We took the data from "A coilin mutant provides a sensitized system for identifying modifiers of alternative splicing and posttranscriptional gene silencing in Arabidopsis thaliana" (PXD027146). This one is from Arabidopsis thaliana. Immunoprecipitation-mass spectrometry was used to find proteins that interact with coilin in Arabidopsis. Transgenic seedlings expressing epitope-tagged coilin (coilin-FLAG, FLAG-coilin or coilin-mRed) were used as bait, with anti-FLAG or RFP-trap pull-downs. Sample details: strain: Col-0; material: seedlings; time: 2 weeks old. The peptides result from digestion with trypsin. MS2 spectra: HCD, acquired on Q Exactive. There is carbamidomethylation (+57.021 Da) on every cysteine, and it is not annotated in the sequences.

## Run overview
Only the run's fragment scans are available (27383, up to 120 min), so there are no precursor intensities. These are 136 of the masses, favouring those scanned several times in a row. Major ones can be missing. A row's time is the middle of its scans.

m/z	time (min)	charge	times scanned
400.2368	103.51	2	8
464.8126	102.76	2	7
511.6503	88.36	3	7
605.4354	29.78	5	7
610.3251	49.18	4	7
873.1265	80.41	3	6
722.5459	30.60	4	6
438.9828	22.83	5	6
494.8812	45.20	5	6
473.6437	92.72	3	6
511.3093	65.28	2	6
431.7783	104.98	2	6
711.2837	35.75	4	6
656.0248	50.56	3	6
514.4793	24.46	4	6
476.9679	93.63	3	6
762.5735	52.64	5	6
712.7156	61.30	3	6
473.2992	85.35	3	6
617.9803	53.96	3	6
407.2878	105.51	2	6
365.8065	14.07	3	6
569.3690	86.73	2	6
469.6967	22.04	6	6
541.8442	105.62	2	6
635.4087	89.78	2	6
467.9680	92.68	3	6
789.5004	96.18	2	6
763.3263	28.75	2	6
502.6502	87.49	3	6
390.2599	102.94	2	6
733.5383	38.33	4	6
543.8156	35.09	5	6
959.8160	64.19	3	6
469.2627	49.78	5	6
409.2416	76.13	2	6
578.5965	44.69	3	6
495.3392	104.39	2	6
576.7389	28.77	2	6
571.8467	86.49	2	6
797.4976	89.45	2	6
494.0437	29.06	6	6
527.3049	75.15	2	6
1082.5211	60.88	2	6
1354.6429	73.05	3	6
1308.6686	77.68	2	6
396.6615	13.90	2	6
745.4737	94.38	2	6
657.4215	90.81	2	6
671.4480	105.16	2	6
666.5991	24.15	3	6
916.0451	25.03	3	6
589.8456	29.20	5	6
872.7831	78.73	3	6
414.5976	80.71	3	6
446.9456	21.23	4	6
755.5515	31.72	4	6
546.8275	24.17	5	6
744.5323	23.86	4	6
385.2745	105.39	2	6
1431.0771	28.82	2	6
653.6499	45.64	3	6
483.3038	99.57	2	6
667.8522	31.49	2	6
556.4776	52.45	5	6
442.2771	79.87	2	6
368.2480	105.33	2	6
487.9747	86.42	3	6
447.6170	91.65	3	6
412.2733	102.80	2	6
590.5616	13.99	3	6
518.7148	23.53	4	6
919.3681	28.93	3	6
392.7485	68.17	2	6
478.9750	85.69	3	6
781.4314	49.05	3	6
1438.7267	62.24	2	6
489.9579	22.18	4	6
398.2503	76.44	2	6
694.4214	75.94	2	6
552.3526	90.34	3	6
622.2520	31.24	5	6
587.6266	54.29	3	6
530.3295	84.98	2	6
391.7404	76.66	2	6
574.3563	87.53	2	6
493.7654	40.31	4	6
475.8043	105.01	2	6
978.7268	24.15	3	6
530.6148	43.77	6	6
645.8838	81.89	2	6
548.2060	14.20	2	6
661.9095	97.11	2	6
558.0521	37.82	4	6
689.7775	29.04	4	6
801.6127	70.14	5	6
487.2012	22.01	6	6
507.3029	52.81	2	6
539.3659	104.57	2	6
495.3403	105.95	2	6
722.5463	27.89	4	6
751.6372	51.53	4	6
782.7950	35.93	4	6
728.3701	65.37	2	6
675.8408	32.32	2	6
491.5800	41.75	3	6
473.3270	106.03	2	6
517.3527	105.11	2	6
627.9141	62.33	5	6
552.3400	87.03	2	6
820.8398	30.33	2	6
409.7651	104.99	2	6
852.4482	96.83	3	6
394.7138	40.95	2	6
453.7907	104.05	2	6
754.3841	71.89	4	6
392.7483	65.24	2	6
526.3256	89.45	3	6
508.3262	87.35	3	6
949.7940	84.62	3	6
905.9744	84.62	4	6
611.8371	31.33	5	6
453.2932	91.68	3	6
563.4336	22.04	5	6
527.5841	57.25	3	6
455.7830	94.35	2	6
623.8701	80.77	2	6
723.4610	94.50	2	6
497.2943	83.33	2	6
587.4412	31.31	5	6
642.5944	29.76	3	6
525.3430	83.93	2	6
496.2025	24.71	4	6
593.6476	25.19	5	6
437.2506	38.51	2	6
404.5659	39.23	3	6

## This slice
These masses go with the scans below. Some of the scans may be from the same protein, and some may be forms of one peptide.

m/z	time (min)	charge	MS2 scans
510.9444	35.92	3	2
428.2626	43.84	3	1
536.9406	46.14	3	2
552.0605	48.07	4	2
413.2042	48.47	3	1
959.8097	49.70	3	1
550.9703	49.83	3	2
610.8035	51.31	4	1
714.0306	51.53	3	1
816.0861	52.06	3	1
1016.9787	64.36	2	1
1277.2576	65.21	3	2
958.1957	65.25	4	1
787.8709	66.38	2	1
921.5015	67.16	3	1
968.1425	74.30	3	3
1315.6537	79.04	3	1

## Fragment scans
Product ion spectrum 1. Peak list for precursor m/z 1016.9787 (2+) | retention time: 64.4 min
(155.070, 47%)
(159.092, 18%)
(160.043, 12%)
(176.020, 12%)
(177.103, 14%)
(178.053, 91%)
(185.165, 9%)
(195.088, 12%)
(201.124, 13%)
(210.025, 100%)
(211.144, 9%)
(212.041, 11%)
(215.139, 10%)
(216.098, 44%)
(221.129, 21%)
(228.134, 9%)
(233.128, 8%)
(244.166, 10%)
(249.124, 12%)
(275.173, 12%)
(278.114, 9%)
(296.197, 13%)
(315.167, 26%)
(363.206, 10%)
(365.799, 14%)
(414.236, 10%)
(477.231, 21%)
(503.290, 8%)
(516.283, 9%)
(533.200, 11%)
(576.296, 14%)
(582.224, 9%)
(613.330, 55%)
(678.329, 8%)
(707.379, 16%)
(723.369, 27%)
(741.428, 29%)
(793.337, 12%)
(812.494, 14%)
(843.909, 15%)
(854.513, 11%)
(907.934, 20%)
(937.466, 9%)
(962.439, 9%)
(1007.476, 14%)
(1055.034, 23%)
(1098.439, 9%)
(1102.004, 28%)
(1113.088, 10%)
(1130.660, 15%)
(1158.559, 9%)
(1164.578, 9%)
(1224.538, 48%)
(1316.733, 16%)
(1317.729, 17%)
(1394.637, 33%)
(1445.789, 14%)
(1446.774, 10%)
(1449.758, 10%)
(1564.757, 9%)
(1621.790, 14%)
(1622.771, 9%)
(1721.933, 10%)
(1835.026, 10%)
Interpretation: TFYGGLGIGDDDVFVSDGAK
Match probability: 0.99
Source protein: LL-diaminopimelate aminotransferase, chloroplastic (DAP, Q93ZN9)
Ions assigned:
- 201.124: y2-NH3
- 221.129: a2
- 228.134: internal GGL
- 249.124: b2
- 275.173: y3
- 278.114: internal YGG
- 477.231: y5
- 576.296: y6
- 678.329: b7-H2O
- 723.369: y7
- 937.466: y9
- 1224.538: y12
- 1394.637: y14
- 1564.757: y16
- 1621.790: y17

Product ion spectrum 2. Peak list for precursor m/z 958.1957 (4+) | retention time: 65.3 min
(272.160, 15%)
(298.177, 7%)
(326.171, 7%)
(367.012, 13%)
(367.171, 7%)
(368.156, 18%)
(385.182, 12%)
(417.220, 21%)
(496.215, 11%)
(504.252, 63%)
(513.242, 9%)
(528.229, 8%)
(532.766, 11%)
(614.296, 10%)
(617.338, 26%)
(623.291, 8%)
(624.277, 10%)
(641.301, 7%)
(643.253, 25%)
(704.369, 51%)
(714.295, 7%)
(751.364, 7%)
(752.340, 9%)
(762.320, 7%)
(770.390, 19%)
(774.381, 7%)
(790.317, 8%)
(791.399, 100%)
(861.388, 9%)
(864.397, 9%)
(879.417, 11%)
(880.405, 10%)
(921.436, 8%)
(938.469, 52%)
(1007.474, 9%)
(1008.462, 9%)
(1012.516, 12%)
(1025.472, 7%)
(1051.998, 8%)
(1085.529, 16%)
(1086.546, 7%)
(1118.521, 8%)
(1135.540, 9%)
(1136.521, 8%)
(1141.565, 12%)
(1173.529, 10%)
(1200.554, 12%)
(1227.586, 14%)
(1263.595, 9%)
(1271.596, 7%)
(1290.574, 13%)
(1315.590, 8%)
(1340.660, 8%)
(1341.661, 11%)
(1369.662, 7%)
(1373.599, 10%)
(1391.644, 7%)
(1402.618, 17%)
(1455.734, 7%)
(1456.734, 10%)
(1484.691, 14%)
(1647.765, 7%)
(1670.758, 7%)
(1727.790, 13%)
Interpretation: TGLYSTQQQQQQQQQQQAPDISDDFFSSLSNQR
Match probability: 0.99
Source protein: Clathrin interactor EPSIN 1 (EPSIN1, Q8VY07)
Ions assigned:
- 272.160: b3
- 326.171: internal PDI
- 385.182: internal QQQ
- 417.220: y3
- 504.252: y4
- 513.242: internal QQQQ
- 528.229: internal PDISD
- 617.338: y5
- 623.291: b6
- 643.253: internal PDISDD
- 704.369: y6
- 751.364: b7
- 774.381: y7-NH3
- 791.399: y7
- 864.397: y15²⁺
- 879.417: b8
- 921.436: y8-NH3
- 938.469: y8
- 1007.474: b9
- 1085.529: y9
- 1118.521: b10-NH3
- 1135.540: b10
- 1200.554: y10
- 1263.595: b11
- 1315.590: y11
- 1391.644: b12
- 1402.618: y12
- 1647.765: b14
- 1727.790: y15
Probable second peptide in the scan: SIKEAQETCAGDPVSGECVAAWDEVEELSAAASHAR, 4+, precursor 958.44. Ions: y8 770.390, y10 1012.516, y11 1141.565, y13 1369.662, y14 1484.691

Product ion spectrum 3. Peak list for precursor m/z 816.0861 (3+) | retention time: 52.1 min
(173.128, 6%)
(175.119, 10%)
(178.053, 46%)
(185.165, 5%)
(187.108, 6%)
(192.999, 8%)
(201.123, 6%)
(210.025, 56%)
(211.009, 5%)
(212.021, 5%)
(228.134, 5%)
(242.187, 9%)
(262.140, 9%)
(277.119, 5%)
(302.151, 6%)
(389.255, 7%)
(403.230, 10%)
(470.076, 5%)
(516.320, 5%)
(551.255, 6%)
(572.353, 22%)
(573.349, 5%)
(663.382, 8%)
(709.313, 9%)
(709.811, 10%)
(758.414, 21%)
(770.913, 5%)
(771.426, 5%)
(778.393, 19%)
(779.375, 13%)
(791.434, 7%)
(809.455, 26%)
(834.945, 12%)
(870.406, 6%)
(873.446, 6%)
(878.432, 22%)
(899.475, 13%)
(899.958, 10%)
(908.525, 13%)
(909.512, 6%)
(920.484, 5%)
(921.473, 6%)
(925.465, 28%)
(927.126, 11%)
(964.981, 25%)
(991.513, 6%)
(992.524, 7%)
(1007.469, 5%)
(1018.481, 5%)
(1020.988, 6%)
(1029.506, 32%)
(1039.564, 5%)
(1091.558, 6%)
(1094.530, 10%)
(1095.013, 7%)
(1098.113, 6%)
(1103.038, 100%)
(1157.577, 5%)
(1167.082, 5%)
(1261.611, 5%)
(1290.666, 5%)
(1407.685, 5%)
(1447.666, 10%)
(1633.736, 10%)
Interpretation: IKFEMEQNLRQGVDADINGLR
Match probability: 0.99
Source protein: Keratin, type I cytoskeletal 9 (KRT9, P35527, Homo sapiens) (or a close relative), a common contaminant
Ions assigned:
- 175.119: y1
- 228.134: internal NL
- 242.187: b2
- 277.119: internal FE
- 389.255: b3
- 572.353: y5
- 758.414: y7
- 770.913: y14²⁺
- 778.393: b6
- 834.945: y15²⁺
- 873.446: y8
- 899.475: y16²⁺
- 964.981: y17²⁺
- 1020.988: y18-NH3²⁺
- 1029.506: y18²⁺
- 1094.530: y19-NH3²⁺
- 1103.038: y19²⁺
- 1157.577: y11
- 1167.082: y20²⁺

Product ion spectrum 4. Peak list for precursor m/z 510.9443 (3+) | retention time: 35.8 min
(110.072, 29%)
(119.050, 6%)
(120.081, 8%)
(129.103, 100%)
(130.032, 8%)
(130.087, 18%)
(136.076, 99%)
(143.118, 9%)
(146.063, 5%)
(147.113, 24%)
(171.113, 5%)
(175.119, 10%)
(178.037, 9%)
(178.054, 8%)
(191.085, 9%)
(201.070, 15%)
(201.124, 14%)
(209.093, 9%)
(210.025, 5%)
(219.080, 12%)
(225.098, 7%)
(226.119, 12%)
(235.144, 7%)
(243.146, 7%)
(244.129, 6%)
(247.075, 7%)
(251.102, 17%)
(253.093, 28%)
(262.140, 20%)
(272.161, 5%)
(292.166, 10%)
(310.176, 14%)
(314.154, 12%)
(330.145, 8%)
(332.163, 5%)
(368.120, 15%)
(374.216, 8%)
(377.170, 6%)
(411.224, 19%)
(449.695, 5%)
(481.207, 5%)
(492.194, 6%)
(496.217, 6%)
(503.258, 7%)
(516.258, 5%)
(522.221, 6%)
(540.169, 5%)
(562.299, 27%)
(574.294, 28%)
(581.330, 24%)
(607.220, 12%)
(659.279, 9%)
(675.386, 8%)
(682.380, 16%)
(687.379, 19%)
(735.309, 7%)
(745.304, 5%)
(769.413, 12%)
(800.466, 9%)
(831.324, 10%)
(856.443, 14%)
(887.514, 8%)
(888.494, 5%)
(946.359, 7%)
Interpretation: NKYVGLSSTGITYK
Match probability: 0.99
Source protein: Clathrin interactor EPSIN 1 (EPSIN1, Q8VY07)
Ions assigned:
- 129.103: y1-H2O
- 130.087: y1-NH3
- 136.076: Y immonium
- 147.113: y1
- 226.119: b2-NH3
- 243.146: b2
- 272.161: internal TGI
- 292.166: y2-H2O
- 310.176: y2
- 411.224: y3
- 562.299: b5
- 581.330: y5
- 675.386: b6
- 682.380: y6
- 769.413: y7
- 856.443: y8

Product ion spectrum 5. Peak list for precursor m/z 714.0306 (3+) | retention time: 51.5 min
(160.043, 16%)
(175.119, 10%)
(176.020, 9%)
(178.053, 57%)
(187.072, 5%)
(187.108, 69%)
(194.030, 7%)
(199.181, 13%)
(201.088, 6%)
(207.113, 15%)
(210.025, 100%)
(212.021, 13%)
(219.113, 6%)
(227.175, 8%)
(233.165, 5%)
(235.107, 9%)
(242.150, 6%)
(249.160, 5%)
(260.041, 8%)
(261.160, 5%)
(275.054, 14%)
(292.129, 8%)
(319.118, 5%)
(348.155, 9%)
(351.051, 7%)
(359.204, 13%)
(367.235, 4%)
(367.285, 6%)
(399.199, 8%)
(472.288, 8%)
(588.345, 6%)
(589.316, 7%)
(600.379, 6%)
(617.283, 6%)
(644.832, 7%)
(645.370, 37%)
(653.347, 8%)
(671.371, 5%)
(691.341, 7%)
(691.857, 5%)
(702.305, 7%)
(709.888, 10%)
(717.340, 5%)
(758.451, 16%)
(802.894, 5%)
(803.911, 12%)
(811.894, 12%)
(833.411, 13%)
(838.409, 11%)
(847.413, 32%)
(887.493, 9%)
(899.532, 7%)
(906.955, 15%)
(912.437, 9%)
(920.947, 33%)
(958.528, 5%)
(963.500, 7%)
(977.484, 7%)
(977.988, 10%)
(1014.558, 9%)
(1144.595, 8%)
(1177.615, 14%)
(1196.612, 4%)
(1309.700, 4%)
Interpretation: FLSCHGPLANRQPGSAFLPA
Match probability: 0.90
Source protein: Large ribosomal subunit protein uL16z (RPL10A, Q93VT9)
Ions assigned:
- 187.108: y2
- 233.165: a2
- 261.160: b2
- 671.371: y13²⁺
- 691.341: b12²⁺
- 702.305: b6
- 802.894: b15-H2O²⁺
- 811.894: b15²⁺
- 838.409: b16-H2O²⁺
- 847.413: b16²⁺
- 912.437: b8
- 920.947: b17²⁺
- 977.484: b18²⁺
- 977.988: b18²⁺ M+1

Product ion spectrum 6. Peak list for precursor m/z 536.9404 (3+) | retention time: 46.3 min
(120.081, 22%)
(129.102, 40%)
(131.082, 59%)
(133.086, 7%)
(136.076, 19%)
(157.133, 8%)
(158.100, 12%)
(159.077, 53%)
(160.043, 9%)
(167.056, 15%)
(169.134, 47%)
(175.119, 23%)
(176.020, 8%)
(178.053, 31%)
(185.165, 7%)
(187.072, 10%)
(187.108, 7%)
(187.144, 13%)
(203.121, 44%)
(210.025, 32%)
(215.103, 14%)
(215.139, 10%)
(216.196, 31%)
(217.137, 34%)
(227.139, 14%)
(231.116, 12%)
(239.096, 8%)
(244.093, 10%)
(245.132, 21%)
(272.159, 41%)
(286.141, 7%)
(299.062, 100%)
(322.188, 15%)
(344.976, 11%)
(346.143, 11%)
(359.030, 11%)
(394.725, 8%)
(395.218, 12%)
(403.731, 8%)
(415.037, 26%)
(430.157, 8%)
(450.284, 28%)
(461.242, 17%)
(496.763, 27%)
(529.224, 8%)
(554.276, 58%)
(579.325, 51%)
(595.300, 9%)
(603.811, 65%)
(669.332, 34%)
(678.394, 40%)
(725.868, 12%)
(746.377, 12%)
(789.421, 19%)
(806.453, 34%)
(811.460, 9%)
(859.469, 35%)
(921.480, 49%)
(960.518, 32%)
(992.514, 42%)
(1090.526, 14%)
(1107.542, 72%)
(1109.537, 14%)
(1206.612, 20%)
Interpretation: SALMVDADQVEKFR
Match probability: 0.99
Source protein: Large ribosomal subunit protein bL31c (RPL31, Q9FWS4)
Ions assigned:
- 120.081: F immonium
- 131.082: a2
- 159.077: b2
- 175.119: y1
- 187.072: internal DA
- 187.108: internal VD-CO
- 203.121: internal MV-CO
- 215.103: internal VD
- 217.137: internal LM-CO
- 231.116: internal MV
- 244.093: internal DQ
- 245.132: internal LM
- 272.159: b3
- 286.141: internal VDA
- 322.188: y2
- 346.143: internal MVD
- 394.725: y6-H2O²⁺
- 395.218: y6-NH3²⁺
- 403.731: y6²⁺
- 430.157: internal DADQ
- 450.284: y3
- 461.242: y7²⁺
- 496.763: y8²⁺
- 554.276: y9²⁺
- 579.325: y4
- 595.300: y10-NH3²⁺
- 603.811: y10²⁺
- 669.332: y11²⁺
- 678.394: y5
- 725.868: y12²⁺
- 789.421: y6-NH3
- 806.453: y6
- 921.480: y7
- 992.514: y8
- 1090.526: y9-NH3
- 1107.542: y9
- 1206.612: y10

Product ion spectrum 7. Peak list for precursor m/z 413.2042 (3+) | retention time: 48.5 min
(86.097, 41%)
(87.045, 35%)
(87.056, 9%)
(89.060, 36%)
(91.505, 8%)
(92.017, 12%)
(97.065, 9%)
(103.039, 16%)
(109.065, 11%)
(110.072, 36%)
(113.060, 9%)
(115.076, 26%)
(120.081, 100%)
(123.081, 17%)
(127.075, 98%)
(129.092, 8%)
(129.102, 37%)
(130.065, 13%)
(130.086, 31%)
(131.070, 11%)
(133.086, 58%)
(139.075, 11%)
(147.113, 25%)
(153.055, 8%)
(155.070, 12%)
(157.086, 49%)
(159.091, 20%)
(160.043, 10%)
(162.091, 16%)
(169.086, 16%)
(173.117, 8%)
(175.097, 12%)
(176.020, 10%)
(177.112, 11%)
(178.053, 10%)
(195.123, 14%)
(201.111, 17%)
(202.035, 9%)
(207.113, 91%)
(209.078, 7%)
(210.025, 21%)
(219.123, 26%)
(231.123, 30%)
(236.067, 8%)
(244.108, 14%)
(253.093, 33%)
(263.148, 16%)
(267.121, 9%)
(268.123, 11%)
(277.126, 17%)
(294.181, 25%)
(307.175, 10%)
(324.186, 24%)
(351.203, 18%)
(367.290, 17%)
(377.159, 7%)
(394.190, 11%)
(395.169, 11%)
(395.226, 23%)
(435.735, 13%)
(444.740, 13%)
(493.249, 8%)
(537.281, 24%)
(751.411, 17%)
Interpretation: SFDHTLGWFK
Match probability: 0.99
Source protein: Non-specific phospholipase C4 (NPC4, Q9SRQ7) (or a close relative)
Ions assigned:
- 86.097: L/I immonium
- 110.072: H immonium
- 120.081: F immonium
- 129.102: y1-H2O
- 130.086: y1-NH3
- 147.113: y1
- 159.091: W immonium
- 207.113: a2
- 294.181: y2
- 435.735: y7-H2O²⁺
- 444.740: y7²⁺
- 493.249: y8-H2O²⁺
- 537.281: y4
- 751.411: y6

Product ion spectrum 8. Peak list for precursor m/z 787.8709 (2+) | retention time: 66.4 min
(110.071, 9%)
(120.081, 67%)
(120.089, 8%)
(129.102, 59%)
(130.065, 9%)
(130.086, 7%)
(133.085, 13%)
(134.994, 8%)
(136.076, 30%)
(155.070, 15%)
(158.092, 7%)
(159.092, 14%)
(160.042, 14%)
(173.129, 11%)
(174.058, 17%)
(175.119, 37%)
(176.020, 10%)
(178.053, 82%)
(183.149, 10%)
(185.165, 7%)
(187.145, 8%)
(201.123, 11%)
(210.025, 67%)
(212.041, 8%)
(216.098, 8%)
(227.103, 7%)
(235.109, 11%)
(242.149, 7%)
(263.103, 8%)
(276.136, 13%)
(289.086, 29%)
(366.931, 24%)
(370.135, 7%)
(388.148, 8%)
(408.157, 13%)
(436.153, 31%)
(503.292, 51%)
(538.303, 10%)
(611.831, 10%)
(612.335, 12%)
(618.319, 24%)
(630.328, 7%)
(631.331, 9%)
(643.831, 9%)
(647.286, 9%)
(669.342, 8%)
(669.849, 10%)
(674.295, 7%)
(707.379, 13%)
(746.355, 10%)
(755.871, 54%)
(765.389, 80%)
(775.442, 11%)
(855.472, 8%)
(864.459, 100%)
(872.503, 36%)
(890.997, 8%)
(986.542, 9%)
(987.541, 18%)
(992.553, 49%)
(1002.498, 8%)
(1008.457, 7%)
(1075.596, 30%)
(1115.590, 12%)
Interpretation: [Acetyl]-MDFM[Oxidation]KVFDQTVR
Match probability: 0.99
Source protein: Clathrin interactor EPSIN 1 (EPSIN1, Q8VY07)
Ions assigned:
- 120.081: F immonium
- 158.092: y1-NH3
- 174.058: b1
- 175.119: y1
- 289.086: b2
- 408.157: a3
- 436.153: b3
- 503.292: y4
- 611.831: y10-CH4SO²⁺
- 612.335: y10-CH4SO²⁺ M+1
- 618.319: y5
- 643.831: y10²⁺
- 647.286: b5-CH4SO
- 746.355: b6-CH4SO
- 755.871: parent-CH4SO²⁺
- 765.389: y6
- 864.459: y7
- 992.553: y8
- 1008.457: b8-CH4SO
- 1075.596: y9-CH4SO

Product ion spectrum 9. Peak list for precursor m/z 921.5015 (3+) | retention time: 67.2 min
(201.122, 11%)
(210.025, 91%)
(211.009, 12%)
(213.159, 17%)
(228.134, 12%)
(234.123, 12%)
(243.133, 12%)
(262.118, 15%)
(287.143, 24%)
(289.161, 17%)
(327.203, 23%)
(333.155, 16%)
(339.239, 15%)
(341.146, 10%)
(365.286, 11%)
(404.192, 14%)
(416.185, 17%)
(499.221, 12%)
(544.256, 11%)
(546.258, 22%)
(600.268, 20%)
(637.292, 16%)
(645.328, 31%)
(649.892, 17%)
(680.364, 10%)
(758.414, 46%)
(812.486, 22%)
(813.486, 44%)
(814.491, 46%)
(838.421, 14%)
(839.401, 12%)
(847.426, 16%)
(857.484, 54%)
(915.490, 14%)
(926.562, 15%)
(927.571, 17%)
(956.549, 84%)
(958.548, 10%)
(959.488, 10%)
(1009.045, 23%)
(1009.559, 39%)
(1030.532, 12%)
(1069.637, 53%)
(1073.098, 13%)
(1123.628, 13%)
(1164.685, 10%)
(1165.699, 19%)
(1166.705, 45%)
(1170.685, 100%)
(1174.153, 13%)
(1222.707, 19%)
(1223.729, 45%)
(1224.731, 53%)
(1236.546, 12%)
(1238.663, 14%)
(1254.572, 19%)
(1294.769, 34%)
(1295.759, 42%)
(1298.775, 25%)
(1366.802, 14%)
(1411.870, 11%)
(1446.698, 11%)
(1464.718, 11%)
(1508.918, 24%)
Interpretation: [Acetyl]-MIETTKGGSGSYPIKTIVVLVQENR
Match probability: 0.99
Source protein: Non-specific phospholipase C4 (NPC4, Q9SRQ7)
Ions assigned:
- 213.159: internal IV
- 228.134: internal VQ
- 243.133: internal IE
- 287.143: b2
- 289.161: y2
- 339.239: internal PIK
- 416.185: b3
- 499.221: b4-H2O
- 546.258: y4
- 600.268: b5-H2O
- 645.328: y5
- 649.892: y11²⁺
- 758.414: y6
- 838.421: b16-H2O²⁺
- 847.426: b16²⁺
- 857.484: y7
- 915.490: parent-H2O³⁺
- 956.549: y8
- 1009.045: y19²⁺
- 1069.637: y9
- 1073.098: y20²⁺
- 1123.628: y21²⁺
- 1170.685: y10
- 1174.153: y22²⁺
- 1236.546: b12-H2O
- 1238.663: y23²⁺
- 1254.572: b12
- 1298.775: y11
- 1411.870: y12
- 1446.698: b14-H2O
- 1464.718: b14
- 1508.918: y13

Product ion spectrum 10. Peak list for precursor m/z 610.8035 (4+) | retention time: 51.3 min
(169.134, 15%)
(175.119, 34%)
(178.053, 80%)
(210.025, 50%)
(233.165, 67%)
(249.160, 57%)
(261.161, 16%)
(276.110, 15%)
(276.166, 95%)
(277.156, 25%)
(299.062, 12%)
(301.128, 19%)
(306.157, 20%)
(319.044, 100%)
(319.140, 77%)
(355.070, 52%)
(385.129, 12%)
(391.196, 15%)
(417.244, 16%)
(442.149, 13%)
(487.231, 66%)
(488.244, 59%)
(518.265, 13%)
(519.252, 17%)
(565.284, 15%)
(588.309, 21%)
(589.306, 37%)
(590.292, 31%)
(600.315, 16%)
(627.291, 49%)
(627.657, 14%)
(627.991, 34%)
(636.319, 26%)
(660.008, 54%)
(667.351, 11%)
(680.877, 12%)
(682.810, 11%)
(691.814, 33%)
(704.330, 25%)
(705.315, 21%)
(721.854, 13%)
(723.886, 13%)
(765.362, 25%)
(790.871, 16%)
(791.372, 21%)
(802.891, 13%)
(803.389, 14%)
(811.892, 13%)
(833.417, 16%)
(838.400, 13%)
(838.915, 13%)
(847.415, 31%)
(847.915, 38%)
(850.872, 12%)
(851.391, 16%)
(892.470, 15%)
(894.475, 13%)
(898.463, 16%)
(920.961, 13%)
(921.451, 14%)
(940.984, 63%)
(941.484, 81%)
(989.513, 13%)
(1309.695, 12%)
Against scan 5, the neutral mass is about 300.11 Da heavier. Shared peaks include scan 5's b2, b15²⁺, b16²⁺ and b17²⁺. Shifted by that mass: that scan's y2 to 487.231 (y4 here).
Interpretation: FLSCHGPLANRQPGSAFLPAHY
Match probability: 0.90
Source protein: Large ribosomal subunit protein uL16z (RPL10A, Q93VT9)
Ions assigned:
- 233.165: a2
- 261.161: b2
- 301.128: y2-H2O
- 306.157: internal PAH
- 319.140: y2
- 385.129: internal SCH
- 442.149: internal SCHG
- 487.231: y4
- 565.284: b16³⁺
- 600.315: y5
- 802.891: b15-H2O²⁺
- 803.389: b15-NH3²⁺
- 811.892: b15²⁺
- 838.400: b16-H2O²⁺
- 838.915: b16-NH3²⁺
- 847.415: b16²⁺
- 847.915: b16²⁺ M+1
- 898.463: y17²⁺
- 920.961: b17²⁺
Probable second peptide in the scan: SSSGLRPSKTLFVINFDAQNTR, 4+, precursor 610.33. Ions: y1 175.119, y2 276.166, y4 518.265, b6 588.309, y5 589.306, y6 704.330

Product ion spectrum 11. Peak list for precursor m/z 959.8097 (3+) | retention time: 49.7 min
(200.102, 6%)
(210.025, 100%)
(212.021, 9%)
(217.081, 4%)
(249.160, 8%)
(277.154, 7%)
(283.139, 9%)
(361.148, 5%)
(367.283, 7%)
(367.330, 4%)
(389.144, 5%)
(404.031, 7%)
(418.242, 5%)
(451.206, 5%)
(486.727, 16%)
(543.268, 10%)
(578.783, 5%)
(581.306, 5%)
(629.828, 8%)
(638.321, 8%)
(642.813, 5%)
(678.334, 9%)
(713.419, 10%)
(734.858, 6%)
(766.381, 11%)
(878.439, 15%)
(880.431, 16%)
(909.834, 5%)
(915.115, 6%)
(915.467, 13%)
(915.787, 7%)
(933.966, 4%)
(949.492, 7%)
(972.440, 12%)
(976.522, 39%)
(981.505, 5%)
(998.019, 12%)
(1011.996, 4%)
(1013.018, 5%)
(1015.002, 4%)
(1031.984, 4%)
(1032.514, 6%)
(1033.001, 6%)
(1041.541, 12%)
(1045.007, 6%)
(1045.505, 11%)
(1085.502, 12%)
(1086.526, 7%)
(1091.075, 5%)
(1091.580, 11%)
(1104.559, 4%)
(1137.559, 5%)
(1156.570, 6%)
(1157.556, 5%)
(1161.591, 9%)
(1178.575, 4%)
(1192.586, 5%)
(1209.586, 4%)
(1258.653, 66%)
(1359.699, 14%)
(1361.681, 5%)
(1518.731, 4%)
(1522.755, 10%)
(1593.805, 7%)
Interpretation: M[Oxidation]GKPDPSTAALAQAYTPGQPIQGYGVSR
Match probability: 0.99
Source protein: NADPH-dependent oxidoreductase 2-alkenal reductase (AER, Q39172)
Ions assigned:
- 200.102: internal AQ
- 283.139: internal PGQ
- 418.242: y4
- 451.206: b9²⁺
- 486.727: b10²⁺
- 543.268: b11²⁺
- 578.783: b12²⁺
- 581.306: y5
- 629.828: y12²⁺
- 638.321: y6
- 642.813: b13²⁺
- 678.334: b14²⁺
- 766.381: y7
- 878.439: b18-H2O²⁺
- 972.440: b10
- 976.522: y9
- 1104.559: y10
- 1156.570: b12
- 1161.591: y11
- 1258.653: y12
- 1359.699: y13
- 1518.731: b15
- 1522.755: y14
- 1593.805: y15

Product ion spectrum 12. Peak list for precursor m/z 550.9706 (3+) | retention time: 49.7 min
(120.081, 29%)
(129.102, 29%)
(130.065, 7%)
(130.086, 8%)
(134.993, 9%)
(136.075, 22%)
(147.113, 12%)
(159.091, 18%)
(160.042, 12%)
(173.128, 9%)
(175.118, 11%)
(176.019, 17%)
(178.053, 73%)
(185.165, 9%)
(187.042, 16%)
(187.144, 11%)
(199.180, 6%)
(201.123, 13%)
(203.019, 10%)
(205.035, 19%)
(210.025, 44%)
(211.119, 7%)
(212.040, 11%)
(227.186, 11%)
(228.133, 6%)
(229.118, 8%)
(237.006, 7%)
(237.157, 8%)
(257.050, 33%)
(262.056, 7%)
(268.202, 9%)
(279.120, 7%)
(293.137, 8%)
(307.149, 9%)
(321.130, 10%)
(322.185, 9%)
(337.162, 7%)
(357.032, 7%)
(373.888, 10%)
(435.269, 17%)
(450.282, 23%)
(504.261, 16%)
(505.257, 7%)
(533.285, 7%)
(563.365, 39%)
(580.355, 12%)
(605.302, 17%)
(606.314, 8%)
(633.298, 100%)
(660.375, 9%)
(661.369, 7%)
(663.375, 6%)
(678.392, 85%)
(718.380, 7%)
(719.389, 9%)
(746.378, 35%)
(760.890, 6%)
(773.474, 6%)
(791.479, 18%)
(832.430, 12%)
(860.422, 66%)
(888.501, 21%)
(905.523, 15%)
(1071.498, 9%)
Interpretation: ARFEELNIDLFRK
Match probability: 0.99
Source protein: Heat shock 70 kDa protein 3 (HSP70-3, O65719)
Ions assigned:
- 120.081: F immonium
- 129.102: y1-H2O
- 130.086: y1-NH3
- 147.113: y1
- 201.123: internal ID-CO
- 211.119: b2-NH3
- 228.133: internal LN
- 229.118: internal ID
- 450.282: y3
- 504.261: b4
- 563.365: y4
- 605.302: a5
- 633.298: b5
- 660.375: y5-H2O
- 661.369: y5-NH3
- 678.392: y5
- 746.378: b6
- 773.474: y6-H2O
- 791.479: y6
- 832.430: a7
- 860.422: b7
- 888.501: y7-NH3
- 905.523: y7
- 1071.498: b9-NH3

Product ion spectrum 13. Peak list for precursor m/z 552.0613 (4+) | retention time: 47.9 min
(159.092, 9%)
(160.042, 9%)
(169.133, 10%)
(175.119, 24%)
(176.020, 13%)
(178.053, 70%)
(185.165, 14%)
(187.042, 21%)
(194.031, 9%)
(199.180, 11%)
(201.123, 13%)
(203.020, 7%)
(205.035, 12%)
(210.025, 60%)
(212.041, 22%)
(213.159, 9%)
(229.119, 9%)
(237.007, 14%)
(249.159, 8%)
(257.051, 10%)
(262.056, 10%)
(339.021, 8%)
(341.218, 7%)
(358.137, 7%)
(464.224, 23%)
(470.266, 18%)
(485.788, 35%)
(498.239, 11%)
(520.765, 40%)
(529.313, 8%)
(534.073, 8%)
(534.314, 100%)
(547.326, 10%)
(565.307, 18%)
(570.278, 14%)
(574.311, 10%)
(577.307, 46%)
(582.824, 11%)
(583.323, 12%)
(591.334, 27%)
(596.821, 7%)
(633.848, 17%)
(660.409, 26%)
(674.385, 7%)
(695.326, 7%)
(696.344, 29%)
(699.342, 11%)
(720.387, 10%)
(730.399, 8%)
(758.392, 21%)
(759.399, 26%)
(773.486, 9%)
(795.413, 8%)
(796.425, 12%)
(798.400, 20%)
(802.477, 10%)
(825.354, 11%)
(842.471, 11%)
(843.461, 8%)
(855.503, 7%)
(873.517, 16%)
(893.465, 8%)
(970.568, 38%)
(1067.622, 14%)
Interpretation: VLQNDIDLLNPPAELEKRK
Match probability: 0.99
Source protein: Small ribosomal subunit protein eS27z (RPS27A, O64650) (or a close relative)
Ions assigned:
- 185.165: a2
- 213.159: b2
- 341.218: b3
- 358.137: internal QND
- 485.788: y8²⁺
- 534.314: y9²⁺
- 582.824: y10-NH3²⁺
- 583.323: y10-NH3²⁺ M+1
- 591.334: y10²⁺
- 798.400: b7
- 802.477: y6
- 855.503: y7-H2O
- 873.517: y7
- 893.465: b8-H2O
- 970.568: y8
- 1067.622: y9

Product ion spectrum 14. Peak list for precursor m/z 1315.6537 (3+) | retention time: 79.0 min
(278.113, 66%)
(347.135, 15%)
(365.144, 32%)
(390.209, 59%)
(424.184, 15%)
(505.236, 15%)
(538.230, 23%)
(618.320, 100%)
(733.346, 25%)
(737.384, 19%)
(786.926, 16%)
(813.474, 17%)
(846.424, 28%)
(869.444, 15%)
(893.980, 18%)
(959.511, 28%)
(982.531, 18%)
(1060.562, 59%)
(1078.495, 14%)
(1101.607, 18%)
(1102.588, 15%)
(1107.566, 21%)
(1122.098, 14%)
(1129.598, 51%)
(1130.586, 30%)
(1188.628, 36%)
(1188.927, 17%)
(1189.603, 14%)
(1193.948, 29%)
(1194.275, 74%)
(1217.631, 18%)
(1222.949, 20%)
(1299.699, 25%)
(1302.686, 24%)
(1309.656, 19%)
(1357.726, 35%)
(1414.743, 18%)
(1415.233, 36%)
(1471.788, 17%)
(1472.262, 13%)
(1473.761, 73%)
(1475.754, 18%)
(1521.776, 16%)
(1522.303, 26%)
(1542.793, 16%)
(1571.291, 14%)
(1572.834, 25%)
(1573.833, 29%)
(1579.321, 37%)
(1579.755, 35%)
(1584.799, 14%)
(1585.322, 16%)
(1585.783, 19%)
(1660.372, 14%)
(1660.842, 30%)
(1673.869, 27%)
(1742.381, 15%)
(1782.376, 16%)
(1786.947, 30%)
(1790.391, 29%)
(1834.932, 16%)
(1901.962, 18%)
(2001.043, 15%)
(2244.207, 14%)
Interpretation: NYSPYYNTIDDLKDQ[Deamidated]IVDLTVGNNKTLLDIDNTR
Match probability: 0.85
Also possible: NYSPYYN[Deamidated]TIDDLKDQIVDLTVGNNKTLLDIDNTR (0.05)
Source protein: Keratin, type I cytoskeletal 9 (KRT9, P35527, Homo sapiens) (or a close relative), a common contaminant
Ions assigned, taking the likeliest candidate:
- 278.113: b2
- 347.135: b3-H2O
- 365.144: b3
- 390.209: y3
- 424.184: internal PYY
- 505.236: y4
- 538.230: internal PYYN
- 618.320: y5
- 733.346: y6
- 737.384: y13²⁺
- 786.926: y14²⁺
- 846.424: y7
- 893.980: y16²⁺
- 959.511: y8
- 1060.562: y9
- 1122.098: y20²⁺
- 1194.275: y31³⁺
- 1302.686: y11
- 1309.656: parent-H2O³⁺
- 1357.726: y24²⁺
- 1415.233: y25²⁺
- 1471.788: y26²⁺
- 1473.761: y13
- 1522.303: y27²⁺
- 1572.834: y14
- 1573.833: y14 M+1
- 1579.321: y28²⁺
- 1660.842: y29²⁺
- 1673.869: y15
- 1742.381: y30²⁺
- 1782.376: y31-NH3²⁺
- 1786.947: y16
- 1901.962: y17
- 2001.043: y18

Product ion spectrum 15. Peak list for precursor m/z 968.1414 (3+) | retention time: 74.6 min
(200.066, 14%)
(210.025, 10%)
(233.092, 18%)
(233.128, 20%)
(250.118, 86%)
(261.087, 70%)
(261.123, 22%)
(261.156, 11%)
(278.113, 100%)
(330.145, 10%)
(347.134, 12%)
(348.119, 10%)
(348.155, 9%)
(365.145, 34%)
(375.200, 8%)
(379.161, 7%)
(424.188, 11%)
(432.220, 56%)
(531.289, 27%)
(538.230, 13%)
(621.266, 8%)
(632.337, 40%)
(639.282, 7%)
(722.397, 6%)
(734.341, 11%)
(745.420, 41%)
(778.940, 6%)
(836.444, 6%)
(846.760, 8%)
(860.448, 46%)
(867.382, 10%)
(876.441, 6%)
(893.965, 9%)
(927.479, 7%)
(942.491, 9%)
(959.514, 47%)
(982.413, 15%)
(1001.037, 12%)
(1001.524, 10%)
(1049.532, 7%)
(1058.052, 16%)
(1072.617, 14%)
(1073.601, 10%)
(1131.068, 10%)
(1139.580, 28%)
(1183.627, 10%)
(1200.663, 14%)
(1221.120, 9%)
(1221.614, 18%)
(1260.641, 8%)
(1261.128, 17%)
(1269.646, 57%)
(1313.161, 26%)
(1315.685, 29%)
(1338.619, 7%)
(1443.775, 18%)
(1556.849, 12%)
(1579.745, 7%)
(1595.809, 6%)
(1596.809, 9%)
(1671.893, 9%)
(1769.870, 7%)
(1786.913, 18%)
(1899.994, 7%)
Against scan 14, this peptide measures about 1042.54 Da lighter. Shared peaks include scan 14's b2 and b3. Moved by the same mass, divided by the ion's charge: that scan's y24²⁺ to 836.444 (y15²⁺ here), y25²⁺ to 893.965 (y16²⁺ here), y27²⁺ to 1001.037 (y18²⁺ here), y28²⁺ to 1058.052 (y19²⁺ here), y29²⁺ to 1139.580 (y20²⁺ here).
Interpretation: NYSPYYNTIDDLKDQIVDLTVGNNK
Match probability: 0.99
Source protein: Keratin, type I cytoskeletal 9 (KRT9, P35527, Homo sapiens) (or a close relative), a common contaminant
Ions assigned:
- 233.128: internal PY-CO
- 250.118: a2
- 261.087: b2-NH3
- 261.123: internal PY
- 261.156: y2
- 278.113: b2
- 330.145: internal YSP-H2O
- 347.134: b3-H2O
- 348.119: b3-NH3
- 348.155: internal YSP
- 365.145: b3
- 375.200: y3
- 379.161: internal YNT
- 424.188: internal PYY
- 432.220: y4
- 531.289: y5
- 538.230: internal PYYN
- 632.337: y6
- 639.282: internal PYYNT
- 722.397: y13²⁺
- 745.420: y7
- 778.940: y14²⁺
- 836.444: y15²⁺
- 846.760: y22³⁺
- 860.448: y8
- 893.965: y16²⁺
- 942.491: y9-NH3
- 959.514: y9
- 1001.037: y18²⁺
- 1049.532: y19-NH3²⁺
- 1058.052: y19²⁺
- 1072.617: y10
- 1131.068: y20-NH3²⁺
- 1139.580: y20²⁺
- 1183.627: y11-NH3
- 1200.663: y11
- 1221.120: y21²⁺
- 1221.614: y21²⁺ M+1
- 1260.641: y22-H2O²⁺
- 1261.128: y22-NH3²⁺
- 1269.646: y22²⁺
- 1313.161: y23²⁺
- 1315.685: y12
- 1443.775: y13
- 1556.849: y14
- 1671.893: y15
- 1769.870: y16-NH3
- 1786.913: y16
- 1899.994: y17

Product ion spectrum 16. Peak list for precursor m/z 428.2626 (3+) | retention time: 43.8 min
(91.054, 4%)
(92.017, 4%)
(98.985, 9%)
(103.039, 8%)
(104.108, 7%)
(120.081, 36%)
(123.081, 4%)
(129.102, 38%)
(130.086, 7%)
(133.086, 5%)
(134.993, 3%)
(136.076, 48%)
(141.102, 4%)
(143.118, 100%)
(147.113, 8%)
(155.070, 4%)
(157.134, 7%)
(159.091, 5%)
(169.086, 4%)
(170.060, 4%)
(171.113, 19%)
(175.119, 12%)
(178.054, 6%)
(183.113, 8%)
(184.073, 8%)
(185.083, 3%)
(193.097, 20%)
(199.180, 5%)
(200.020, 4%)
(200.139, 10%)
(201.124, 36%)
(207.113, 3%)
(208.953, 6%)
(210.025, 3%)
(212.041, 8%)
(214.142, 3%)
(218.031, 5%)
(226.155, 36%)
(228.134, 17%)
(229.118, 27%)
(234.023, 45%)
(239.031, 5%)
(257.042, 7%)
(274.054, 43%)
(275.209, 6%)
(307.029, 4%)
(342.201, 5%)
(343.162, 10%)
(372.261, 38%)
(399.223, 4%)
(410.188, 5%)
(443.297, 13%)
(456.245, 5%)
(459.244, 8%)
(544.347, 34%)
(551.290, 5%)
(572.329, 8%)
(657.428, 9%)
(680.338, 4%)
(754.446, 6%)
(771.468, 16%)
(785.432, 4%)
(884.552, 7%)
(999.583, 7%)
Interpretation: GLIDLNITAPKK
Match probability: 0.99
Source protein: Clathrin interactor EPSIN 1 (EPSIN1, Q8VY07)
Ions assigned:
- 129.102: y1-H2O
- 130.086: y1-NH3
- 143.118: a2
- 147.113: y1
- 171.113: b2
- 275.209: y2
- 342.201: internal LID
- 343.162: internal DLN
- 372.261: y3
- 399.223: b4
- 443.297: y4
- 456.245: internal IDLN
- 544.347: y5
- 657.428: y6
- 754.446: y7-NH3
- 771.468: y7
- 884.552: y8
- 999.583: y9

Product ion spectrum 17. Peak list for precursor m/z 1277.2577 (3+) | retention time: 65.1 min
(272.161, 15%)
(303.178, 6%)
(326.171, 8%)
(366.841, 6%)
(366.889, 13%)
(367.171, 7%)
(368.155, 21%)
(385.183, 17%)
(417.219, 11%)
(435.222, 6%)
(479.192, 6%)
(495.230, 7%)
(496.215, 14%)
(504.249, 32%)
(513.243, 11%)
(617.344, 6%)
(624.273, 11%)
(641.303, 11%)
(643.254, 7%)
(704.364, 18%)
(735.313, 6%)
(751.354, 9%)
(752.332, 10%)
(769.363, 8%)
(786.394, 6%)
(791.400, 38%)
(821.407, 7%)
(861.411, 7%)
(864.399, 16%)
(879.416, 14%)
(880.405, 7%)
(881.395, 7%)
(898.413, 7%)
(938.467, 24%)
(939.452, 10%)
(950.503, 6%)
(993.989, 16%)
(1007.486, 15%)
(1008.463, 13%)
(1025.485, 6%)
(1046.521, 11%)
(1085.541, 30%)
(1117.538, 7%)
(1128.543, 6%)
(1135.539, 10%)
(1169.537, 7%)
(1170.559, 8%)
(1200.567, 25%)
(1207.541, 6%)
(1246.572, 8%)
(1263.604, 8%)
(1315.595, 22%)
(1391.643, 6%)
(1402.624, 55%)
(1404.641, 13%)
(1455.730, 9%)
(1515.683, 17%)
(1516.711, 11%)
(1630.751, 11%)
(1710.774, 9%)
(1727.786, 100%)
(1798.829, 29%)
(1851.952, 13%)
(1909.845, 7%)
Same neutral mass as scan 2, in a different charge state and at about the same time. Recurring here: scan 2's y7, y8, y9, y10, y11, y12, y15 and y15²⁺.
Interpretation: TGLYSTQQQQQQQQQQQAPDISDDFFSSLSNQR
Match probability: 0.99
Source protein: Clathrin interactor EPSIN 1 (EPSIN1, Q8VY07)
Ions assigned:
- 272.161: b3
- 303.178: y2
- 326.171: internal PDI
- 385.183: internal QQQ
- 417.219: y3
- 435.222: b4
- 504.249: y4
- 513.243: internal QQQQ
- 617.344: y5
- 643.254: internal PDISDD
- 704.364: y6
- 751.354: b7
- 791.400: y7
- 861.411: b8-H2O
- 864.399: y15²⁺
- 879.416: b8
- 938.467: y8
- 1007.486: b9
- 1085.541: y9
- 1117.538: b10-H2O
- 1135.539: b10
- 1200.567: y10
- 1246.572: b11-NH3
- 1263.604: b11
- 1315.595: y11
- 1391.643: b12
- 1402.624: y12
- 1515.683: y13
- 1630.751: y14
- 1710.774: y15-NH3
- 1727.786: y15
- 1798.829: y16
- 1909.845: y17-NH3

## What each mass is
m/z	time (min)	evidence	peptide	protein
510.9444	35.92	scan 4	NKYVGLSSTGITYK	EPSIN1
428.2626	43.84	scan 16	GLIDLNITAPKK	EPSIN1
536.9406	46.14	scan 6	SALMVDADQVEKFR	RPL31
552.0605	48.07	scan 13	VLQNDIDLLNPPAELEKRK	RPS27A (or a close relative)
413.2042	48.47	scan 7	SFDHTLGWFK	NPC4 (or a close relative)
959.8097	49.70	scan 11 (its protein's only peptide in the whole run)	M[Oxidation]GKPDPSTAALAQAYTPGQPIQGYGVSR	AER (rests on one peptide)
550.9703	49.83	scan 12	ARFEELNIDLFRK	HSP70-3
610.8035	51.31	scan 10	FLSCHGPLANRQPGSAFLPAHY	RPL10A
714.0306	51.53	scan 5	FLSCHGPLANRQPGSAFLPA	RPL10A
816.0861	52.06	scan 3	IKFEMEQNLRQGVDADINGLR	KRT9 of Homo sapiens (or a close relative), a contaminant
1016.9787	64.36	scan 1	TFYGGLGIGDDDVFVSDGAK	DAP
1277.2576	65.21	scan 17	TGLYSTQQQQQQQQQQQAPDISDDFFSSLSNQR	EPSIN1
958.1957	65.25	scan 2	TGLYSTQQQQQQQQQQQAPDISDDFFSSLSNQR	EPSIN1
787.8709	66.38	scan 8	[Acetyl]-MDFM[Oxidation]KVFDQTVR	EPSIN1
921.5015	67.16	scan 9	[Acetyl]-MIETTKGGSGSYPIKTIVVLVQENR	NPC4
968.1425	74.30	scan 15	NYSPYYNTIDDLKDQIVDLTVGNNK	KRT9 of Homo sapiens (or a close relative), a contaminant
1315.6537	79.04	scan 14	NYSPYYNTIDDLKDQ[Deamidated]IVDLTVGNNKTLLDIDNTR (site uncertain)	KRT9 of Homo sapiens (or a close relative), a contaminant

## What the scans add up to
- Scans 2, 4, 8, 16 and 17: 4 peptides of Clathrin interactor EPSIN 1 (EPSIN1, Q8VY07). These scans cover residues 1-12, 160-173, 469-480 and 520-552 of its 560 residues.
- Scans 3, 14 and 15: 3 peptides of Keratin, type I cytoskeletal 9 (KRT9, P35527, Homo sapiens), a common contaminant. These scans cover residues 200-233 and 241-261 of its 623 residues.
- Scans 5 and 10: 2 peptides of Large ribosomal subunit protein uL16z (RPL10A, Q93VT9). These scans cover residues 199-220 of its 220 residues.
- Scans 7 and 9: 2 peptides of Non-specific phospholipase C4 (NPC4, Q9SRQ7). These scans cover residues 1-35 of its 538 residues. 1 of the peptides could also come from a close relative.